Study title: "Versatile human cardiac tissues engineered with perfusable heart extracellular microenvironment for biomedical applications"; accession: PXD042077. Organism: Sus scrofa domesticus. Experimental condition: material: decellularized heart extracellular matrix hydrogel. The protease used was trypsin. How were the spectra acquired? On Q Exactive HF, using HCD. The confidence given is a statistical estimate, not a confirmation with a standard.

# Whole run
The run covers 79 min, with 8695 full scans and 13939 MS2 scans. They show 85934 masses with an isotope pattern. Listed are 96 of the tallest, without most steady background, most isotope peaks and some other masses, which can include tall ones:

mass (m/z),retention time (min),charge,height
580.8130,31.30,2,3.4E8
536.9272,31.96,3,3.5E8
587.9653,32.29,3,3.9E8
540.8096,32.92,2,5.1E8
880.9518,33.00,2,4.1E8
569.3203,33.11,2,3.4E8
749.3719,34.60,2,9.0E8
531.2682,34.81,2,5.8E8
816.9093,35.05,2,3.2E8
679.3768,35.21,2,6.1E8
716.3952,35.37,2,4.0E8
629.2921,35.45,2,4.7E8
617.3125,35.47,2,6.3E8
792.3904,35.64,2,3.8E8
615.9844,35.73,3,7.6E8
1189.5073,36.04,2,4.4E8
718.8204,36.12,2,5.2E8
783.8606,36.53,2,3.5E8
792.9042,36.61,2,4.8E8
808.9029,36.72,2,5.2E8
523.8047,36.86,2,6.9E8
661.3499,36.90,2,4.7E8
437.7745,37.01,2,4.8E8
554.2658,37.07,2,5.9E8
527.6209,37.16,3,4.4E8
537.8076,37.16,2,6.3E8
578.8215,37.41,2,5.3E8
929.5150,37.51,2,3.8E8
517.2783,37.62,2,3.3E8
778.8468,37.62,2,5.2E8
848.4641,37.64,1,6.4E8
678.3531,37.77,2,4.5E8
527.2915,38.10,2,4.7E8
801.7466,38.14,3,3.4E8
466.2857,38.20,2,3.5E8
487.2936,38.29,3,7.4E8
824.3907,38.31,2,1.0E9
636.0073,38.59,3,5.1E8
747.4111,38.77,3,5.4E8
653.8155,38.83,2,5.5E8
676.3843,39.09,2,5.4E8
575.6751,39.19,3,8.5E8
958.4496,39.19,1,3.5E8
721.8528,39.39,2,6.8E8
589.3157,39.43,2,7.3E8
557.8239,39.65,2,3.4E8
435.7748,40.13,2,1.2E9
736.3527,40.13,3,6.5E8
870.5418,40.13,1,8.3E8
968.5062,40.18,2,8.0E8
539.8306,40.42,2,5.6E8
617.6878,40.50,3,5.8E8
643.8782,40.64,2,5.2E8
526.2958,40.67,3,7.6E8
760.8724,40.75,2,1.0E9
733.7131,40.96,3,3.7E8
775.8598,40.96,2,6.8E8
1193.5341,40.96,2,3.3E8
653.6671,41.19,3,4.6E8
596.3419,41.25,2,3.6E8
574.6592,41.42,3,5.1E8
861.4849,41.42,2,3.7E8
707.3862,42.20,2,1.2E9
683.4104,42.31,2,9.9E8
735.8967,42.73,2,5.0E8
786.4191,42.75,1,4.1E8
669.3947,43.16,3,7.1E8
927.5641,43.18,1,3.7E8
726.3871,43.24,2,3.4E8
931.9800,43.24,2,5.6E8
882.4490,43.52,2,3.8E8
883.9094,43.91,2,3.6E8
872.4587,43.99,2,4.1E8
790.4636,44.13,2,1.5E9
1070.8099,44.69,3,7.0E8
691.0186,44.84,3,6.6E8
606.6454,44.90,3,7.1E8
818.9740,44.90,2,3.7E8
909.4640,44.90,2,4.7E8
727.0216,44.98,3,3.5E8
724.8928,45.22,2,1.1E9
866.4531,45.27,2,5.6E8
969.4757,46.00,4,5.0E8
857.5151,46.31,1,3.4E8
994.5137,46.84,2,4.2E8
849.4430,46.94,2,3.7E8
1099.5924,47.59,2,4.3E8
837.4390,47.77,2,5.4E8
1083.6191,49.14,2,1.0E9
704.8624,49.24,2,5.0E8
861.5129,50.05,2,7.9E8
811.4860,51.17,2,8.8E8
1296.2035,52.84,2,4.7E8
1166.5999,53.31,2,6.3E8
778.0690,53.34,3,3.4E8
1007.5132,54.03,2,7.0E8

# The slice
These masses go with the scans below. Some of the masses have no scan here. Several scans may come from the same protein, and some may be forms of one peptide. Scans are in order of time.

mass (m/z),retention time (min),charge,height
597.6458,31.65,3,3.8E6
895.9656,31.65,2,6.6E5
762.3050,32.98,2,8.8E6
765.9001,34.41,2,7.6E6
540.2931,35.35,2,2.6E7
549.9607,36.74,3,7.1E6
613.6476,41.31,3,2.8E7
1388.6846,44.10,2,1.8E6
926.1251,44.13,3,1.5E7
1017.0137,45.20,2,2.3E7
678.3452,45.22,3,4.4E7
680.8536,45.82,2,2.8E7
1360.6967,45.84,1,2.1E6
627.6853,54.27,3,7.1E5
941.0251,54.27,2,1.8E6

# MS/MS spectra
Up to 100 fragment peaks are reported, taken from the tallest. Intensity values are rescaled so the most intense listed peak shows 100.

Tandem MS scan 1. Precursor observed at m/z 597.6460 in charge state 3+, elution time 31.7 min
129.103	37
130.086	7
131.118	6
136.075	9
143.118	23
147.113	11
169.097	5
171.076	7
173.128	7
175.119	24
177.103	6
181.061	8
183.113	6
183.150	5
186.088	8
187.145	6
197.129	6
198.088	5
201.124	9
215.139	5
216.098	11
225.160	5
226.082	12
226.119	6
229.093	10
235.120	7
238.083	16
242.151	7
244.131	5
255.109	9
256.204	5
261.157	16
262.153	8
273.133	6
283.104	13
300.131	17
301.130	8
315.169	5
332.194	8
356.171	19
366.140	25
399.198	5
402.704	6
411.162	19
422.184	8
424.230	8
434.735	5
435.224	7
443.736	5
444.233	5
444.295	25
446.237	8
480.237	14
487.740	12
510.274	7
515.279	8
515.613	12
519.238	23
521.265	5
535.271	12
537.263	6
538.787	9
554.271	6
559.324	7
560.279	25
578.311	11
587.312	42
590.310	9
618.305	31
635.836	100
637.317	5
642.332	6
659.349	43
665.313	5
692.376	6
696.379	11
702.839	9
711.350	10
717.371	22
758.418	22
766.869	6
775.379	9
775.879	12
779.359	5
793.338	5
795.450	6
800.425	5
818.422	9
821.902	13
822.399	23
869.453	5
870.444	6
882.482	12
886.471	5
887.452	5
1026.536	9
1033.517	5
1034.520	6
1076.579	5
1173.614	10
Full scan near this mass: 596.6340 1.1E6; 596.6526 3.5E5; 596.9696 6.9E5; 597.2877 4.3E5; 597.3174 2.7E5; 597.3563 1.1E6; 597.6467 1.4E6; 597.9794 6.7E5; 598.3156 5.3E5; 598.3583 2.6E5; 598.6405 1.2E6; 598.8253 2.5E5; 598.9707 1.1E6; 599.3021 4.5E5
Peak labels: y1-H2O 129.103; y1-NH3 130.086; imm. Y 136.075; y1 147.113; y2-NH3 244.131; y2 261.157; internal NNA 300.131; y3-NH3 315.169; y3 332.194; b3 356.171; internal VNNA 399.198; y8-NH3++ 435.224; y8++ 443.736; y4 446.237; b4 519.238; y5 560.279; y11-H2O++ 578.311; y11++ 587.312; a5 590.310; b5 618.305; y6-NH3 642.332; y6 659.349; b6 717.371; y7 758.418; b7 818.422; y8-NH3 869.453; y8 886.471; b8-H2O 887.452; b9 1033.517; b9 M+1 1034.520; y11 1173.614
Sequence: FAHYVVTSQVVNNANK
Conf.: almost certain

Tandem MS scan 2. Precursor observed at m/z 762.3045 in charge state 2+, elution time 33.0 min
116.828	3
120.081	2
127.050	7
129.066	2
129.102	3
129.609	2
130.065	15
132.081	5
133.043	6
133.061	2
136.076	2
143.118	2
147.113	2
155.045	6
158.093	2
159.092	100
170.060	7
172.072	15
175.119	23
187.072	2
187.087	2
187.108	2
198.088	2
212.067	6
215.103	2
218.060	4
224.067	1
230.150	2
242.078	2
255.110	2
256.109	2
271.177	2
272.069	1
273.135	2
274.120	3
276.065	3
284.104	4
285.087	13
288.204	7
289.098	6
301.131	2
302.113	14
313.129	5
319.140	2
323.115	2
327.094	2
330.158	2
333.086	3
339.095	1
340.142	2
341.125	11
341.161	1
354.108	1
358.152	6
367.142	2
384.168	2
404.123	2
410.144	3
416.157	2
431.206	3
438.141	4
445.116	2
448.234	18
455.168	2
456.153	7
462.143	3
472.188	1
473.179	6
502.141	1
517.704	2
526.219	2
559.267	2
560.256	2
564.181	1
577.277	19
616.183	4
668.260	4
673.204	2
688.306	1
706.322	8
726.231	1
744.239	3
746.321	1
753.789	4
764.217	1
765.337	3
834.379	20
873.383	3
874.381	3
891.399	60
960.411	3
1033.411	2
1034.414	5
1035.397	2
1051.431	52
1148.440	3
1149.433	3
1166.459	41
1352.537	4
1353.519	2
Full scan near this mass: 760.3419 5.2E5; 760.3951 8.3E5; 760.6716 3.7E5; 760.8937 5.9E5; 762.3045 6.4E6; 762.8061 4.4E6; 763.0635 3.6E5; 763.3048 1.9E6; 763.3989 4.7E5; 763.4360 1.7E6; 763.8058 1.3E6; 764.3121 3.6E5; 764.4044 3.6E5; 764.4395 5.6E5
Peak labels: internal GA 129.066; imm. C(cam) 133.043; b2-NH3 155.045; y1-NH3 158.093; imm. W 159.092; b2 172.072; y1 175.119; internal GE 187.072; internal C[+57.0215]G 218.060; y2-NH3 271.177; internal NW-CO 273.135; internal C[+57.0215]I 274.120; internal DC[+57.0215] 276.065; y2 288.204; internal C[+57.0215]GA 289.098; internal NW 301.131; internal WD 302.113; a3 330.158; internal DC[+57.0215]G 333.086; b3-H2O 340.142; b3-NH3 341.125; b3 358.152; internal DC[+57.0215]GA 404.123; internal NWD 416.157; y3-NH3 431.206; y3 448.234; b4-H2O 455.168; b4-NH3 456.153; internal WDC[+57.0215] 462.143; b4 473.179; y9-NH3++ 517.704; y9++ 526.219; y4-H2O 559.267; y4-NH3 560.256; y4 577.277; b5-NH3 616.183; y11-NH3++ 668.260; b6-NH3 673.204; y5-H2O 688.306; y5 706.322; b7-NH3 744.239; y6-NH3 746.321; precursor-NH3++ 753.789; y7 834.379; y8-H2O 873.383; y8-NH3 874.381; y8 891.399; y9-H2O 1033.411; y9-NH3 1034.414; y9 1051.431; y10-H2O 1148.440; y10-NH3 1149.433; y10 1166.459; y11 1352.537
Sequence: GNWDC[+57.0215]GAGEEC[+57.0215]IR
Conf.: almost certain

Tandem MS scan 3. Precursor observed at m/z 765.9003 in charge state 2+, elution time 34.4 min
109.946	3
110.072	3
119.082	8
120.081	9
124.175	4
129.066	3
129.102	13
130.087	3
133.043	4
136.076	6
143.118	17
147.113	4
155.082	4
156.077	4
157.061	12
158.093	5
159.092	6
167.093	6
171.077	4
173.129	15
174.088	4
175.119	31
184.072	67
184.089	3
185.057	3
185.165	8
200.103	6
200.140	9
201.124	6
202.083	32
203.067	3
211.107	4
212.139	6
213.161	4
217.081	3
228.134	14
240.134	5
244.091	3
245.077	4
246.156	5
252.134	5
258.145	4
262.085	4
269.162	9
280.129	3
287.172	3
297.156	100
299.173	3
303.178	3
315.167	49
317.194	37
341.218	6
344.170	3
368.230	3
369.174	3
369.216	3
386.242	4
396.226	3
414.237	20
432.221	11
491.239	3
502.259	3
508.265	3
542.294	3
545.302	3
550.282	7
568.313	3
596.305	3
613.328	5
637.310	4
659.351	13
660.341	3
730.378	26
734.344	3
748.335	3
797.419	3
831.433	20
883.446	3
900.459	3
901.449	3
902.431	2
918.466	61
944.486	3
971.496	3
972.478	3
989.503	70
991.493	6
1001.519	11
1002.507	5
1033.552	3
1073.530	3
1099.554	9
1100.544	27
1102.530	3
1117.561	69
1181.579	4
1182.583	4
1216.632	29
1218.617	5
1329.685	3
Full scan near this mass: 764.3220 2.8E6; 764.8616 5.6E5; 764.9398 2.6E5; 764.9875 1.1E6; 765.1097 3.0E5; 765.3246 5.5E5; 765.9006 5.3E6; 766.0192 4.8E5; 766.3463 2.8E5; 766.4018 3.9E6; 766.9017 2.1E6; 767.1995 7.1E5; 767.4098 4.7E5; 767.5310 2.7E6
Peak labels: y1-NH3 158.093; internal SL-CO 173.129; a2 174.088; y1 175.119; b2-H2O 184.072; internal LV-CO 185.165; internal QA 200.103; internal VQ-CO 200.140; internal SL 201.124; b2 202.083; internal LV 213.161; internal VQ 228.134; y2 246.156; a3 287.172; b3-H2O 297.156; internal VQA 299.173; b3 315.167; y3 317.194; internal LVQ 341.218; a4 386.242; b4-H2O 396.226; b4 414.237; y4 432.221; b5 542.294; y5 545.302; y11-H2O++ 550.282; b6-NH3 596.305; b6 613.328; y6 659.351; y8 831.433; y9-H2O 900.459; y9 918.466; y10-H2O 971.496; y10-NH3 972.478; y10 989.503; y11-NH3 1100.544; y11 1117.561; y12 1216.632
Sequence: [+57.0215]-GSLVQASTANLDAAR
Conf.: more likely than not

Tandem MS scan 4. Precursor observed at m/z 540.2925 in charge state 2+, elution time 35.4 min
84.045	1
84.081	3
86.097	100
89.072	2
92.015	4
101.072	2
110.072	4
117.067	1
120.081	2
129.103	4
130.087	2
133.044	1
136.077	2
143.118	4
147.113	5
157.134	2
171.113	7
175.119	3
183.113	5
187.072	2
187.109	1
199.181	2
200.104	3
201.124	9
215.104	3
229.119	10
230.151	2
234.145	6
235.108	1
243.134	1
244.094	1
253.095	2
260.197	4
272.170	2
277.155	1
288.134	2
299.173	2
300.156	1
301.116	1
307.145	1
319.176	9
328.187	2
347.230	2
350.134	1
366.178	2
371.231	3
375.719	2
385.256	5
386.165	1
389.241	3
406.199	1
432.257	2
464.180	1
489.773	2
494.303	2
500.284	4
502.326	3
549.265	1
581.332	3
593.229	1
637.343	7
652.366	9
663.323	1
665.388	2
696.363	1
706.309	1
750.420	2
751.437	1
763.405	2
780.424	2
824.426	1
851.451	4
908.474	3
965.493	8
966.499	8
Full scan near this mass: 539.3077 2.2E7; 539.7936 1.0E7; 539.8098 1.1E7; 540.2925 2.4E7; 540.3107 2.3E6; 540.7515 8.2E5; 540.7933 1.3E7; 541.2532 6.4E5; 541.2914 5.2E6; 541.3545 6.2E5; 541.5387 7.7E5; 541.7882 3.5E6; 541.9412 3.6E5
Peak labels: imm. Q-NH3 84.045; imm. K-NH3 84.081; imm. L/I 86.097; imm. Q 101.072; imm. F 120.081; y1-H2O 129.103; y1-NH3 130.087; y1 147.113; internal DA 187.072; internal AQ 200.104; a2 201.124; b2 229.119; y2 234.145; internal SF 235.108; b3 300.156; y3 347.230; internal DAQA 386.165; y4 494.303; y5 581.332; y6 652.366; y7-NH3 763.405; y7 780.424; y8 851.451; y9 966.499
Sequence: LDAQASFLSK
Conf.: almost certain
Another precursor seems to contribute: VDIIHDLPR, 2+, precursor 539.31. Ions: y1 175.119; b2 215.104; y2 272.170; b3 328.187; y3 385.256; y4 500.284; y5 637.343

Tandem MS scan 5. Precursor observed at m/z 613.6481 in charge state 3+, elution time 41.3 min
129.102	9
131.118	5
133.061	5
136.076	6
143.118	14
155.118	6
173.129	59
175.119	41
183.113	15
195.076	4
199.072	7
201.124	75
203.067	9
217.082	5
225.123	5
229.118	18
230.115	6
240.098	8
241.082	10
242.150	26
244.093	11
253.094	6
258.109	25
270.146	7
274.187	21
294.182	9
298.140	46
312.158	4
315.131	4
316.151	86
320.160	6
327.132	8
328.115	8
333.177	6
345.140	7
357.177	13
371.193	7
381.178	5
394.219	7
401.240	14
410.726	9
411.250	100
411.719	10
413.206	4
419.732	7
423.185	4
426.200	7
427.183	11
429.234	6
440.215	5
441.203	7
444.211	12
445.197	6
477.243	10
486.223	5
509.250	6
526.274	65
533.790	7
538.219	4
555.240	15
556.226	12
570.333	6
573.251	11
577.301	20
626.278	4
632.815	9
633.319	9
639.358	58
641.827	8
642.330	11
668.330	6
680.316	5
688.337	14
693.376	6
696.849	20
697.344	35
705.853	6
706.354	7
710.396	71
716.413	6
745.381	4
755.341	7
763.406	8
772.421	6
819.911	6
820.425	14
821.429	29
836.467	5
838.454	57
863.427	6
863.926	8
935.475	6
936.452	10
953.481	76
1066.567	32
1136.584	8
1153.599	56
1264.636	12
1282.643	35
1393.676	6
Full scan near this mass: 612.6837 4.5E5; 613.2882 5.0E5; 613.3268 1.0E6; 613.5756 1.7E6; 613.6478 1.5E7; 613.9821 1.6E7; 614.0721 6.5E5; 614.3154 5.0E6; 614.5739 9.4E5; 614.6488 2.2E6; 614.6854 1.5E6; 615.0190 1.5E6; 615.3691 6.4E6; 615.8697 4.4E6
Peak labels: a2 173.129; y1 175.119; b2-H2O 183.113; internal ES-H2O 199.072; b2 201.124; internal SD 203.067; internal ES 217.082; internal DL 229.118; internal QE-CO 230.115; internal QE-H2O 240.098; internal LQ 242.150; internal DQ 244.093; internal DH 253.094; internal QE 258.109; y2 274.187; b3-H2O 298.140; internal DQA 315.131; b3 316.151; internal QES-H2O 327.132; internal QES 345.140; internal DLQ 357.177; internal LQE 371.193; y3-NH3 394.219; a4 401.240; y7-H2O++ 410.726; y3 411.250; y7++ 419.732; b4 429.234; internal SDLQ 444.211; internal ESLD 445.197; y8++ 477.243; internal DLQE 486.223; y4-NH3 509.250; y4 526.274; y9++ 533.790; y10++ 577.301; y11-H2O++ 632.815; y11-H2O++ M+1 633.319; y5 639.358; y11++ 641.827; y11++ M+1 642.330; b6-H2O 668.330; y6-NH3 693.376; y12-H2O++ 696.849; y12-NH3++ 697.344; y12++ 705.853; y12++ M+1 706.354; y6 710.396; y14++ 819.911; y7-NH3 821.429; y7 838.454; y15++ 863.427; y15++ M+1 863.926; y8-H2O 935.475; y8-NH3 936.452; y8 953.481; y9 1066.567; y10 1153.599; y11-H2O 1264.636; y11 1282.643; y12-NH3 1393.676
Sequence: LSDLQESLDQALDHVR
Conf.: almost certain

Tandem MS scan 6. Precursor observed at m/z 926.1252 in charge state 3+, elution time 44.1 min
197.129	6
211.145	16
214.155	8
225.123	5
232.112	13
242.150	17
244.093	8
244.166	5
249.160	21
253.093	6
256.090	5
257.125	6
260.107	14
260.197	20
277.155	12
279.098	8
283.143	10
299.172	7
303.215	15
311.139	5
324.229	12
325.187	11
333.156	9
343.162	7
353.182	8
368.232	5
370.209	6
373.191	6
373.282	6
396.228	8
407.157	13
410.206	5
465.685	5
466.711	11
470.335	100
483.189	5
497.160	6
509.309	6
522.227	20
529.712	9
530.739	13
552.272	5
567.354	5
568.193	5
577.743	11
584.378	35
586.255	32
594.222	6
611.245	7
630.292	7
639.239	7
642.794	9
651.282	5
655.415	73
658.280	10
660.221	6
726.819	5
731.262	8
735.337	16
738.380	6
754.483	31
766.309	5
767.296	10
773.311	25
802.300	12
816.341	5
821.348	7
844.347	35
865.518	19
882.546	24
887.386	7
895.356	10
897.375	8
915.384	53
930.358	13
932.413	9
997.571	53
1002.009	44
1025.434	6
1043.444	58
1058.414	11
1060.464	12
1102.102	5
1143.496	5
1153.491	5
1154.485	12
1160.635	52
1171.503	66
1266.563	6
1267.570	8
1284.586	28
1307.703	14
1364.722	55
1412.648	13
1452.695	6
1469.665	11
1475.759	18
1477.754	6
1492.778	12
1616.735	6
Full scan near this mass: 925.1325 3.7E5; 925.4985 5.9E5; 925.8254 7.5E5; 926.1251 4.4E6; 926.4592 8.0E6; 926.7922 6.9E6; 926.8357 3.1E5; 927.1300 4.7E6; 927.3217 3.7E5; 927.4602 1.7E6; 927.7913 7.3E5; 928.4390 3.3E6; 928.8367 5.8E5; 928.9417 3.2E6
Peak labels: internal PL 211.145; internal QL-CO 214.155; internal QL 242.150; internal DQ 244.093; a2 249.160; internal DH 253.093; internal QQ 257.125; y2 260.197; b2 277.155; internal YD 279.098; internal FY-CO 283.143; internal LQG 299.172; internal FY 311.139; internal PLL 324.229; internal NPL 325.187; internal QGF 333.156; internal DQV 343.162; internal QQL 370.209; y3 373.282; internal YDQ 407.157; y4 470.335; internal GFYD 483.189; internal EDHD 497.160; b9++ 522.227; y5-NH3 567.354; b10-NH3++ 577.743; y5 584.378; b10++ 586.255; a5 630.292; b11++ 642.794; y6 655.415; b5 658.280; b13-NH3++ 726.819; b13++ 735.337; y13-NH3++ 738.380; y7 754.483; b6 773.311; b7 844.347; y8-NH3 865.518; y8 882.546; a8 887.386; b8-H2O 897.375; b8 915.384; y9 997.571; b9-H2O 1025.434; b9 1043.444; b10-H2O 1153.491; b10-NH3 1154.485; y10 1160.635; b10 1171.503; b11-NH3 1267.570; b11 1284.586; y11 1307.703; y12 1364.722; b12 1412.648; b13 1469.665; y13-NH3 1475.759; y13 1492.778; b14 1616.735
Sequence: IYEDHDAAQQLQGFYDQVANPLLK
Conf.: almost certain

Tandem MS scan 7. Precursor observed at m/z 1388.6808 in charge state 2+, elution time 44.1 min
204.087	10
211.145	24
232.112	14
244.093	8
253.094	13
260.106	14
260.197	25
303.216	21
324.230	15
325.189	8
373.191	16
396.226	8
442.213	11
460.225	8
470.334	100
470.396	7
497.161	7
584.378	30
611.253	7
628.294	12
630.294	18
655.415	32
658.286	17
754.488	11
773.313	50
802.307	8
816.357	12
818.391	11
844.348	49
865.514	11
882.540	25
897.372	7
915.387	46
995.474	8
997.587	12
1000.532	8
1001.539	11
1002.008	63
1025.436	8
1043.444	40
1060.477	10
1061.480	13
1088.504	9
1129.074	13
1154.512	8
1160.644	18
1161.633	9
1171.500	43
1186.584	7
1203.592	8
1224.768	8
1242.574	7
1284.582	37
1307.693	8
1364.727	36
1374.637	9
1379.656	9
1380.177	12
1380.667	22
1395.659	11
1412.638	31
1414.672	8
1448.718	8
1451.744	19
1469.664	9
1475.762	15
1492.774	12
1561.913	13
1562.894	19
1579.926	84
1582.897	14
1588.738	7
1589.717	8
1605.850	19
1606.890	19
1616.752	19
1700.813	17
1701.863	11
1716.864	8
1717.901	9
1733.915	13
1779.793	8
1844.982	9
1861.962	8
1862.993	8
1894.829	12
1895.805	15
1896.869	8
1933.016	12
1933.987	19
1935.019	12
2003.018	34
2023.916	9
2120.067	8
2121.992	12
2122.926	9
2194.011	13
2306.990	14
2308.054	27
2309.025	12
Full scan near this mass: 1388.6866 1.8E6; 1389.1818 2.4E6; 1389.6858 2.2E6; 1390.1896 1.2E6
The same neutral mass as scan 6, at another charge and at about the same time. Shared peaks include that scan's y6, y7, y8, y9, y10, y11, y12 and y13.
Peak labels: internal PL 211.145; internal DQ 244.093; internal DH 253.094; y2 260.197; internal PLL 324.230; internal NPL 325.189; internal ANPL 396.226; y4 470.334; internal EDHD 497.161; y5 584.378; y6 655.415; b5 658.286; y7 754.488; b6 773.313; a7 816.357; b7 844.348; y8-NH3 865.514; y8 882.540; b8-H2O 897.372; b8 915.387; y9 997.587; b9-H2O 1025.436; b9 1043.444; b18++ 1061.480; b19-NH3++ 1088.504; y10 1160.644; b10 1171.500; b11 1284.582; y11 1307.693; y12 1364.727; precursor-H2O++ 1379.656; precursor-NH3++ 1380.177; precursor-NH3++ M+1 1380.667; b12 1412.638; b13 1469.664; y13-NH3 1475.762; y13 1492.774; a14 1588.738; y14 1605.850; b14 1616.752; y15-NH3 1716.864; y15 1733.915; b15 1779.793; y16-NH3 1844.982; y16 1861.962; b16 1894.829; y17 1933.016; b18 2121.992; b20 2306.990
Sequence: IYEDHDAAQQLQGFYDQVANPLLK
Conf.: almost certain

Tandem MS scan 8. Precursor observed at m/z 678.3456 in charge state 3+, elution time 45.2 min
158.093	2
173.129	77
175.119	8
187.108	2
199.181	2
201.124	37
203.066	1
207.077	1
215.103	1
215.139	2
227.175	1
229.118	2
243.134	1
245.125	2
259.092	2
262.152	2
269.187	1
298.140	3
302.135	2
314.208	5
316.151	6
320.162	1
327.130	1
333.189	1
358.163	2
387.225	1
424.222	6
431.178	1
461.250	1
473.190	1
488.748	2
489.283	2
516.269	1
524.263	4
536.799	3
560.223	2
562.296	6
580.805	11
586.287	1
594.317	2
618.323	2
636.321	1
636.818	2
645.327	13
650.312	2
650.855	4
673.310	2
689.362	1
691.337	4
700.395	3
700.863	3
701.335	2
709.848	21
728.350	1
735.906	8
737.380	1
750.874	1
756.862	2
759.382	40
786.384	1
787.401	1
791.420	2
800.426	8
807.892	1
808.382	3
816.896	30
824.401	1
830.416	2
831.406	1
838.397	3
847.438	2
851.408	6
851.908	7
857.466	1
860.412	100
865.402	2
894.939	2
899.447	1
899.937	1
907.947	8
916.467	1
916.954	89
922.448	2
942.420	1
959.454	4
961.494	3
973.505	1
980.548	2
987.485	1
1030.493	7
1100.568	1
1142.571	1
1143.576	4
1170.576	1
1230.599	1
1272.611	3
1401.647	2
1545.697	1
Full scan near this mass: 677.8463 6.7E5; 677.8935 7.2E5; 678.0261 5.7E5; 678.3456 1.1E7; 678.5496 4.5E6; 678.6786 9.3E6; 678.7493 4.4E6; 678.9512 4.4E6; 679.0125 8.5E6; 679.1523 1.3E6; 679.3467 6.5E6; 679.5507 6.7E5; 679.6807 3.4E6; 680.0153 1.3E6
Peak labels: y1-NH3 158.093; a2 173.129; y1 175.119; internal DV-CO 187.108; internal LL-CO 199.181; b2 201.124; internal SD 203.066; internal DV 215.103; internal EL-CO 215.139; internal LL 227.175; internal VE 229.118; internal EL 243.134; y2-NH3 245.125; internal EE 259.092; y2 262.152; internal LSD-H2O 298.140; internal SDV 302.135; b3 314.208; internal LSD 316.151; y3 333.189; internal VEE 358.163; y7++ 424.222; internal SDVE 431.178; y4 461.250; internal DVEE 473.190; y8++ 488.748; b5 516.269; y9++ 524.263; y5 562.296; y10++ 580.805; y11-H2O++ 636.321; y11-NH3++ 636.818; y11++ 645.327; y6 691.337; y12-NH3++ 701.335; y12++ 709.848; y13-NH3++ 750.874; y13++ 759.382; y14-H2O++ 807.892; y14-NH3++ 808.382; y14++ 816.896; y7-NH3 830.416; y7 847.438; y15-H2O++ 851.408; y15-H2O++ M+1 851.908; y15++ 860.412; y16-H2O++ 907.947; y16++ 916.954; y8-NH3 959.454; y17++ 973.505; y9-NH3 1030.493; y10-NH3 1143.576; y11-NH3 1272.611
Sequence: SLLSDVEELAERETQASR
Conf.: almost certain

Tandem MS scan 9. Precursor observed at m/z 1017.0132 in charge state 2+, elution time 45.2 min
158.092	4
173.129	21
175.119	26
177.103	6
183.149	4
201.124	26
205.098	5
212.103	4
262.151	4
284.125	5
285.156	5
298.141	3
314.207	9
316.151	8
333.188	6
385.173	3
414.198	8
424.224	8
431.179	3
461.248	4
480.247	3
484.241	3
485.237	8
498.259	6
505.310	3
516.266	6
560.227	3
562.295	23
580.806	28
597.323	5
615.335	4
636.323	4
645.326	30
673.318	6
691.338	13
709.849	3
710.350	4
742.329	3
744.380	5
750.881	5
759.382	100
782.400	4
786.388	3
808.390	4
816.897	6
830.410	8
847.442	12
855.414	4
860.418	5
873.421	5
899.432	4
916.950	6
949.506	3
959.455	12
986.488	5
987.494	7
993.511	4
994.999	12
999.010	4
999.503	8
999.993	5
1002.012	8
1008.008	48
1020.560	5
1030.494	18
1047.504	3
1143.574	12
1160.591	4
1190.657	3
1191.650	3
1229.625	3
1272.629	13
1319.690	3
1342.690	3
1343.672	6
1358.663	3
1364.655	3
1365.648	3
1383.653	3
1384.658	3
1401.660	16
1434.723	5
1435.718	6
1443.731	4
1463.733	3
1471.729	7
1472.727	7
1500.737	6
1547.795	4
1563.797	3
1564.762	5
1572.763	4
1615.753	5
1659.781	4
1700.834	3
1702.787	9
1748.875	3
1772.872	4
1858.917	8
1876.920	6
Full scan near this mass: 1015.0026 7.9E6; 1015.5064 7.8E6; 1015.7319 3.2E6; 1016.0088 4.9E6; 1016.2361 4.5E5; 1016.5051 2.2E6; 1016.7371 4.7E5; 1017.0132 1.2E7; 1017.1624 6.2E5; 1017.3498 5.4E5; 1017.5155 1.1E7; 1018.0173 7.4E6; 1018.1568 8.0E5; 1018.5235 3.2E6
Same neutral mass as scan 8, in a different charge state and at about the same time. The peaks in common include that scan's y7, y10++, y11++, y12++, y13++, y14++, y15++ and y16++.
Peak labels: y1-NH3 158.092; a2 173.129; y1 175.119; b2 201.124; y2 262.151; internal LSD-H2O 298.141; b3 314.207; internal LSD 316.151; y3 333.188; internal SDVE 431.179; y4 461.248; b5-H2O 498.259; b5 516.266; y5 562.295; y10++ 580.806; b6-H2O 597.323; b6 615.335; y11-H2O++ 636.323; y11++ 645.326; y6 691.338; y12++ 709.849; y12++ M+1 710.350; b7 744.380; y13++ 759.382; y14++ 816.897; y7-NH3 830.410; y7 847.442; b8-H2O 855.414; y15++ 860.418; b8 873.421; y16++ 916.950; y8-NH3 959.455; precursor-H2O++ 1008.008; y9-NH3 1030.494; y10-NH3 1143.574; y11-NH3 1272.629; b12 1342.690; y12-NH3 1401.660; a13 1443.731; b13 1471.729; b13 M+1 1472.727; y13-NH3 1500.737; b14 1572.763; y14-NH3 1615.753; b15 1700.834; y15-NH3 1702.787; b17 1858.917
Sequence: SLLSDVEELAERETQASR
Conf.: almost certain

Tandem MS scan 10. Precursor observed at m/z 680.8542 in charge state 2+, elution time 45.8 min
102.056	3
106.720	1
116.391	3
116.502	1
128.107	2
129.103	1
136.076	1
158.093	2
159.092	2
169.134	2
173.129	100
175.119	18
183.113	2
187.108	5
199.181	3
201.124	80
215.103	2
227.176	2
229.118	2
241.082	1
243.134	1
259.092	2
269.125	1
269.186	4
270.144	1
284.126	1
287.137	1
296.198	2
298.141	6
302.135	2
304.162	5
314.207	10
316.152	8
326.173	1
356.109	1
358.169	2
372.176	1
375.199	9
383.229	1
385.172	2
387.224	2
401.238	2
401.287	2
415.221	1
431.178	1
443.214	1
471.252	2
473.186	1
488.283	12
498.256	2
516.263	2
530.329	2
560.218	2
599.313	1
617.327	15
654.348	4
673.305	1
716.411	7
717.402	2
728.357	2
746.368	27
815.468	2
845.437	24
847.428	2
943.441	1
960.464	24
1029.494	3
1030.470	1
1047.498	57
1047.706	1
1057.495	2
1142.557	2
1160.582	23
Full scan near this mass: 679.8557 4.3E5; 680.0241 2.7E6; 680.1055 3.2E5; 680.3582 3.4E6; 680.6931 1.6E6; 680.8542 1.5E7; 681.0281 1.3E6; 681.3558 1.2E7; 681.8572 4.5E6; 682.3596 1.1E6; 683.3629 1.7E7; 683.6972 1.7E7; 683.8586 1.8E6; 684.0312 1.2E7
Compared with scan 9, this peptide measures about 672.32 Da lighter. Shared peaks include scan 9's b2, b3, b5 and y1.
Peak labels: imm. E 102.056; y1-NH3 158.093; a2 173.129; y1 175.119; b2-H2O 183.113; internal DV-CO 187.108; internal LL-CO 199.181; b2 201.124; internal DV 215.103; internal LL 227.176; internal VE 229.118; internal EE-H2O 241.082; internal EL 243.134; internal EE 259.092; internal SDV-H2O 284.126; y2-NH3 287.137; b3-H2O 296.198; internal LSD-H2O 298.141; internal SDV 302.135; y2 304.162; b3 314.207; internal LSD 316.152; y3-NH3 358.169; internal EEL 372.176; y3 375.199; b4-H2O 383.229; b4 401.238; internal LSDV 415.221; internal SDVE 431.178; internal EELA 443.214; y4-NH3 471.252; internal DVEE 473.186; y4 488.283; b5-H2O 498.256; b5 516.263; y5-H2O 599.313; y5 617.327; y6-H2O 728.357; y6 746.368; y7 845.437; y8-NH3 943.441; y8 960.464; y9-H2O 1029.494; y9-NH3 1030.470; y9 1047.498; y10 1160.582
Sequence: SLLSDVEELAER
Conf.: almost certain
Another precursor seems to contribute: DPKLEAPVEEDVWEILR, 3+, precursor 680.02. Ions: y3 401.287; y4 530.329; b6 654.348; y5 716.411

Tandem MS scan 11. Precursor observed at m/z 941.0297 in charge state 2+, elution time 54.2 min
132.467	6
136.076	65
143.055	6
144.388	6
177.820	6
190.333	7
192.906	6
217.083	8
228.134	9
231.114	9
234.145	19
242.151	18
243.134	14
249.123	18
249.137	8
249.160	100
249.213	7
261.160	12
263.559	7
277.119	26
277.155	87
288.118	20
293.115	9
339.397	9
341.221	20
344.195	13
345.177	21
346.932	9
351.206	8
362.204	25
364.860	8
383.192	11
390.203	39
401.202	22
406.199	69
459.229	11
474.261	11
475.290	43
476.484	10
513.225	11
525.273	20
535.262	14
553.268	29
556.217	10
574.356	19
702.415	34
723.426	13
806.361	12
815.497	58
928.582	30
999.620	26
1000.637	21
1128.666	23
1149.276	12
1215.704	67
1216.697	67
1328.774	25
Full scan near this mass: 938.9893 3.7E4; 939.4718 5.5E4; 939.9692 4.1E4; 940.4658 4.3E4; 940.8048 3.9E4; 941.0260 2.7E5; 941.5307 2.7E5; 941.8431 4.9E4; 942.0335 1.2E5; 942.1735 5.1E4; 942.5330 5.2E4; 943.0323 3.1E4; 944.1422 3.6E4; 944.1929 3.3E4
Peak labels: imm. Y 136.076; internal SE 217.083; internal QV 228.134; y2 234.145; internal IQ 242.151; internal LE 243.134; internal EF-CO 249.123; a2 249.160; internal FI 261.160; internal EF 277.119; b2 277.155; internal SEA 288.118; internal IQV 341.221; y3-H2O 344.195; y3-NH3 345.177; y3 362.204; internal LEF 390.203; internal ISEA 401.202; b3 406.199; y4 475.290; a4 525.273; b4-H2O 535.262; b4 553.268; y5 574.356; y6 702.415; y7 815.497; y8 928.582; y9 999.620; y10 1128.666; y11 1215.704; y12 1328.774
Sequence: YLEFISEAIIQVLQSK
Conf.: highly likely

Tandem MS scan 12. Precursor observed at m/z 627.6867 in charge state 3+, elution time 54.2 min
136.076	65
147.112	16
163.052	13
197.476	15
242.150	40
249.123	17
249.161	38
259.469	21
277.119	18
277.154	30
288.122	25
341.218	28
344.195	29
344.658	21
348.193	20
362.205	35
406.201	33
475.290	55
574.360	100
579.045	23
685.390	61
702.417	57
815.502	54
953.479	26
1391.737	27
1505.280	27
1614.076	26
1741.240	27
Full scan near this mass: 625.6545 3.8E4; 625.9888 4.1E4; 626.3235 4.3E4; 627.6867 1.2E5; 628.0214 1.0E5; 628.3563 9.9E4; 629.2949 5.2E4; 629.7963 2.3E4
Same neutral mass as scan 11, at another charge and at about the same time. Recurring here: scan 11's b2, b3, y3, y4, y5, y6 and y7.
Peak labels: imm. Y 136.076; y1 147.112; internal IQ 242.150; internal EF-CO 249.123; a2 249.161; internal EF 277.119; b2 277.154; internal SEA 288.122; internal IQV 341.218; y3-H2O 344.195; internal FIS 348.193; y3 362.205; b3 406.201; y4 475.290; y5 574.360; y6-NH3 685.390; y6 702.417; y7 815.502; b8 953.479
Sequence: YLEFISEAIIQVLQSK
Conf.: almost certain

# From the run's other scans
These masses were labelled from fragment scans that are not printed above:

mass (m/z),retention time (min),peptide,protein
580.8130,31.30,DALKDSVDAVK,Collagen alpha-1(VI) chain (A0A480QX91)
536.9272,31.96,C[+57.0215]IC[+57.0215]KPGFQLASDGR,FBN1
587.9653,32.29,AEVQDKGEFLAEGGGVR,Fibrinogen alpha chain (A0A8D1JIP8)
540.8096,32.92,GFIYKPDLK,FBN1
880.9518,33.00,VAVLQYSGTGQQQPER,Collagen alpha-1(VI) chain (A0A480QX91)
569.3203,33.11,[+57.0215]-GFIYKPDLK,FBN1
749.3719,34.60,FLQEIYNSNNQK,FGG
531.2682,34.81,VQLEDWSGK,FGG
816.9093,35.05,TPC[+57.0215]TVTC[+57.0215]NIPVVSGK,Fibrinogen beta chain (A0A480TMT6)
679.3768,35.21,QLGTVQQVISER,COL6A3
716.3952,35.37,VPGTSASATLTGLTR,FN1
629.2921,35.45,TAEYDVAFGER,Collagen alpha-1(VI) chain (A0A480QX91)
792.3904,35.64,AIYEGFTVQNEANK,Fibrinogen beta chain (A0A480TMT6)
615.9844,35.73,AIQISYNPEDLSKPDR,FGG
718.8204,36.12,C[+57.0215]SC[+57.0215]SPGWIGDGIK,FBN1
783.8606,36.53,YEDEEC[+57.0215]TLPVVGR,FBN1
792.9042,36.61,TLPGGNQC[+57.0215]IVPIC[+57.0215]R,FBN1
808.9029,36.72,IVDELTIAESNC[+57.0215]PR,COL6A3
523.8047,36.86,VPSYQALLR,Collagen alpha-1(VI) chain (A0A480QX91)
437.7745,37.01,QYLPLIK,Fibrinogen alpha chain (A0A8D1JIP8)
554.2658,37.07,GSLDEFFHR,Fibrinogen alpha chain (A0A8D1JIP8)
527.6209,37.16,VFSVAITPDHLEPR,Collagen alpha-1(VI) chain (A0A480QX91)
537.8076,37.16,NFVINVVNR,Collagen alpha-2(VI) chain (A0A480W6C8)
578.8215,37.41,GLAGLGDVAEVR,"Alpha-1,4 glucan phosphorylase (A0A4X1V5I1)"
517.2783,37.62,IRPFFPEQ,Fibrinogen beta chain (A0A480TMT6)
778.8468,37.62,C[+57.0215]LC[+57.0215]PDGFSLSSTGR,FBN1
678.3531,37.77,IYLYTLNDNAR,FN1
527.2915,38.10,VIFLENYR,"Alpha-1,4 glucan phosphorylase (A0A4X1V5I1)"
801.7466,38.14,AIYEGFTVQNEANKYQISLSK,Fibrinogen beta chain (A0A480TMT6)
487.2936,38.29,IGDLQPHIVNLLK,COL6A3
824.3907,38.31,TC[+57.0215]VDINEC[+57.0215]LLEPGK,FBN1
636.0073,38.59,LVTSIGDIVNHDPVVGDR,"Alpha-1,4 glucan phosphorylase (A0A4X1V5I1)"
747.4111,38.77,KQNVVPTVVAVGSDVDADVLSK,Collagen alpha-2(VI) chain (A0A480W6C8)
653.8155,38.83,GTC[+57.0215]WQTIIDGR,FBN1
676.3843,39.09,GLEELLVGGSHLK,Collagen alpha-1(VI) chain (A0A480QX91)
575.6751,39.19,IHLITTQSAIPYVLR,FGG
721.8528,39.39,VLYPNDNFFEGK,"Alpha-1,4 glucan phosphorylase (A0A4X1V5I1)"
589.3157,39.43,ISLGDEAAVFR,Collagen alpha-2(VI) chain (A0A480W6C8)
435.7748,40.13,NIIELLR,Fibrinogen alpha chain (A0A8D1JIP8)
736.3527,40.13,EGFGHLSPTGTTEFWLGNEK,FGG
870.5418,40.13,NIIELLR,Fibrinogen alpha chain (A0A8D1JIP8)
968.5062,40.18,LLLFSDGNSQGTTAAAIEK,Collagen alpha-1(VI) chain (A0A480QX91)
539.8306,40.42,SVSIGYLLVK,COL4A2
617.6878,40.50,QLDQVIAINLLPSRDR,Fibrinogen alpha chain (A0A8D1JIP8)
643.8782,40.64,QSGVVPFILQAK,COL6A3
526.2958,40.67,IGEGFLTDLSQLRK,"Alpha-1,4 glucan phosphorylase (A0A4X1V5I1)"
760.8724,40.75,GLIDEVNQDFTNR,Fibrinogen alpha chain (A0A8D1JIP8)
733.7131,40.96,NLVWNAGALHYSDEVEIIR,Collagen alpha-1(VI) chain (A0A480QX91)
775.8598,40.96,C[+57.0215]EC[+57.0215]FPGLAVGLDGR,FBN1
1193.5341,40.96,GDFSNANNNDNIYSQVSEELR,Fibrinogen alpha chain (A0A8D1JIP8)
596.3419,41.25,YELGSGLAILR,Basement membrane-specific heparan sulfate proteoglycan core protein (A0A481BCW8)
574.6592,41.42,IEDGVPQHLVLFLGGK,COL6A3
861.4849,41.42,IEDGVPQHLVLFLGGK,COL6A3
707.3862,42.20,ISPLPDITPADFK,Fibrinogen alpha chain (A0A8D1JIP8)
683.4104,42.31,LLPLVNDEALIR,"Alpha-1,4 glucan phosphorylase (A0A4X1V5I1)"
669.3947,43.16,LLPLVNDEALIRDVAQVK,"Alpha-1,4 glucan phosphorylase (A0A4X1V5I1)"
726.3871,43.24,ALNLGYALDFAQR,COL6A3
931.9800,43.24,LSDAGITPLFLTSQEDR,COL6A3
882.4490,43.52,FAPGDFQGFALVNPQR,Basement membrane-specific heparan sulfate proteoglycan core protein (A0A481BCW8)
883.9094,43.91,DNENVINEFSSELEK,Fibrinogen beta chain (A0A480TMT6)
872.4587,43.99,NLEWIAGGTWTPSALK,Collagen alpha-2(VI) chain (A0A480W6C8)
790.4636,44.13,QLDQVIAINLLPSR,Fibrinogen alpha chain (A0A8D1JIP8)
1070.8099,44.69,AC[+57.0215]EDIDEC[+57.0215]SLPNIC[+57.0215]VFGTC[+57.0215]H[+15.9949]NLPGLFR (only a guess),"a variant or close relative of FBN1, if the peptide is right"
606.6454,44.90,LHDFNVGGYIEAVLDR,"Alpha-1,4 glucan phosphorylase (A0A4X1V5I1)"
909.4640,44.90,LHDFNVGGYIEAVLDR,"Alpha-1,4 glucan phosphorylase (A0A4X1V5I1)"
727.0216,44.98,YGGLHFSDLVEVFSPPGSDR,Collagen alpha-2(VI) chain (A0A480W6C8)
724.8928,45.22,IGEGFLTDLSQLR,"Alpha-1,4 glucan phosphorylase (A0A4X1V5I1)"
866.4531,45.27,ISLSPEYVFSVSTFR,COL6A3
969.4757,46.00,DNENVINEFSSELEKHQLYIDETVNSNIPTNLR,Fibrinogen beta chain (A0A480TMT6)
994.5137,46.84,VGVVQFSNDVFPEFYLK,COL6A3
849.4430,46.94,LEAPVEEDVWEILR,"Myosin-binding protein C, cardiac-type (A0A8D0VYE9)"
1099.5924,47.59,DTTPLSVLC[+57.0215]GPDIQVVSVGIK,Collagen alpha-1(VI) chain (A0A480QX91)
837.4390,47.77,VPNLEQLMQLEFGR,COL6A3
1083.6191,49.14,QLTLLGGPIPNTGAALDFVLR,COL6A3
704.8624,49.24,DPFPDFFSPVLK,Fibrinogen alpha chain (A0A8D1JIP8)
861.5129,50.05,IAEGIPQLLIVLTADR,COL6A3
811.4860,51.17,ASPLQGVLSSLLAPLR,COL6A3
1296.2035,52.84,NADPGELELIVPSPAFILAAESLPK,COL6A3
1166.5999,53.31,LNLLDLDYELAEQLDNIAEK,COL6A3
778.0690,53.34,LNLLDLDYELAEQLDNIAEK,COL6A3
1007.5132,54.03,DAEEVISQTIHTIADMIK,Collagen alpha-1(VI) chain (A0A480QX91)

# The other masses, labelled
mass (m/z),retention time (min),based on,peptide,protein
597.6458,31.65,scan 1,FAHYVVTSQVVNNANK,a variant or close relative of ITIH1
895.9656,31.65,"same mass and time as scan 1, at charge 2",FAHYVVTSQVVNNANK,a variant or close relative of ITIH1
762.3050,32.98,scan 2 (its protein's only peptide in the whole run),GNWDC[+57.0215]GAGEEC[+57.0215]IR,Keratin-associated protein 10-4-like isoform X6 (A0A480VNW9) (or a close relative) (rests on one peptide)
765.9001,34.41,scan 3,[+57.0215]-GSLVQASTANLDAAR (uncertain),"ITIH1, if the peptide is right"
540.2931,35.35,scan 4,LDAQASFLSK,ITIH1
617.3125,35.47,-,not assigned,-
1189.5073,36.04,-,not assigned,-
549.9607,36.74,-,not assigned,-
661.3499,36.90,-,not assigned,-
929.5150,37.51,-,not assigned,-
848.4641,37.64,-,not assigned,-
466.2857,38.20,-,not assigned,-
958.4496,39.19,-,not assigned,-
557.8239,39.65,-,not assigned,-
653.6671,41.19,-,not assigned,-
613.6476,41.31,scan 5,LSDLQESLDQALDHVR,Laminin subunit alpha-4 (A0A4X1V4N3)
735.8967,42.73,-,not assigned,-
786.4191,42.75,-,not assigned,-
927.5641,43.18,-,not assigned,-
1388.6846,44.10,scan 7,IYEDHDAAQQLQGFYDQVANPLLK,a variant or close relative of ITIH1
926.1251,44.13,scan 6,IYEDHDAAQQLQGFYDQVANPLLK,a variant or close relative of ITIH1
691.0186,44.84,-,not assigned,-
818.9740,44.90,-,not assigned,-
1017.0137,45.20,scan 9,SLLSDVEELAERETQASR,Laminin subunit alpha-4 (A0A4X1V4N3)
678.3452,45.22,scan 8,SLLSDVEELAERETQASR,Laminin subunit alpha-4 (A0A4X1V4N3)
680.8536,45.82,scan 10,SLLSDVEELAER,Laminin subunit alpha-4 (A0A4X1V4N3)
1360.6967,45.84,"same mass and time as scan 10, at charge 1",SLLSDVEELAER,Laminin subunit alpha-4 (A0A4X1V4N3)
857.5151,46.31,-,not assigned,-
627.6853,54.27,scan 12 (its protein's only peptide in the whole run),YLEFISEAIIQVLQSK,MB (rests on one peptide)
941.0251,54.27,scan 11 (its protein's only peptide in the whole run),YLEFISEAIIQVLQSK,MB (rests on one peptide)

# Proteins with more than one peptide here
- Scans 1, 4, 6 and 7: 3 peptides of Inter-alpha-trypsin inhibitor heavy chain H1 (ITIH1, Q29052) or of its close relatives. Scan 3 may belong here too.
- Scans 5, 8, 9 and 10: 3 peptides of Laminin subunit alpha-4 (A0A4X1V4N3). These scans cover residues 348-365 and 485-500 of its 1824 residues.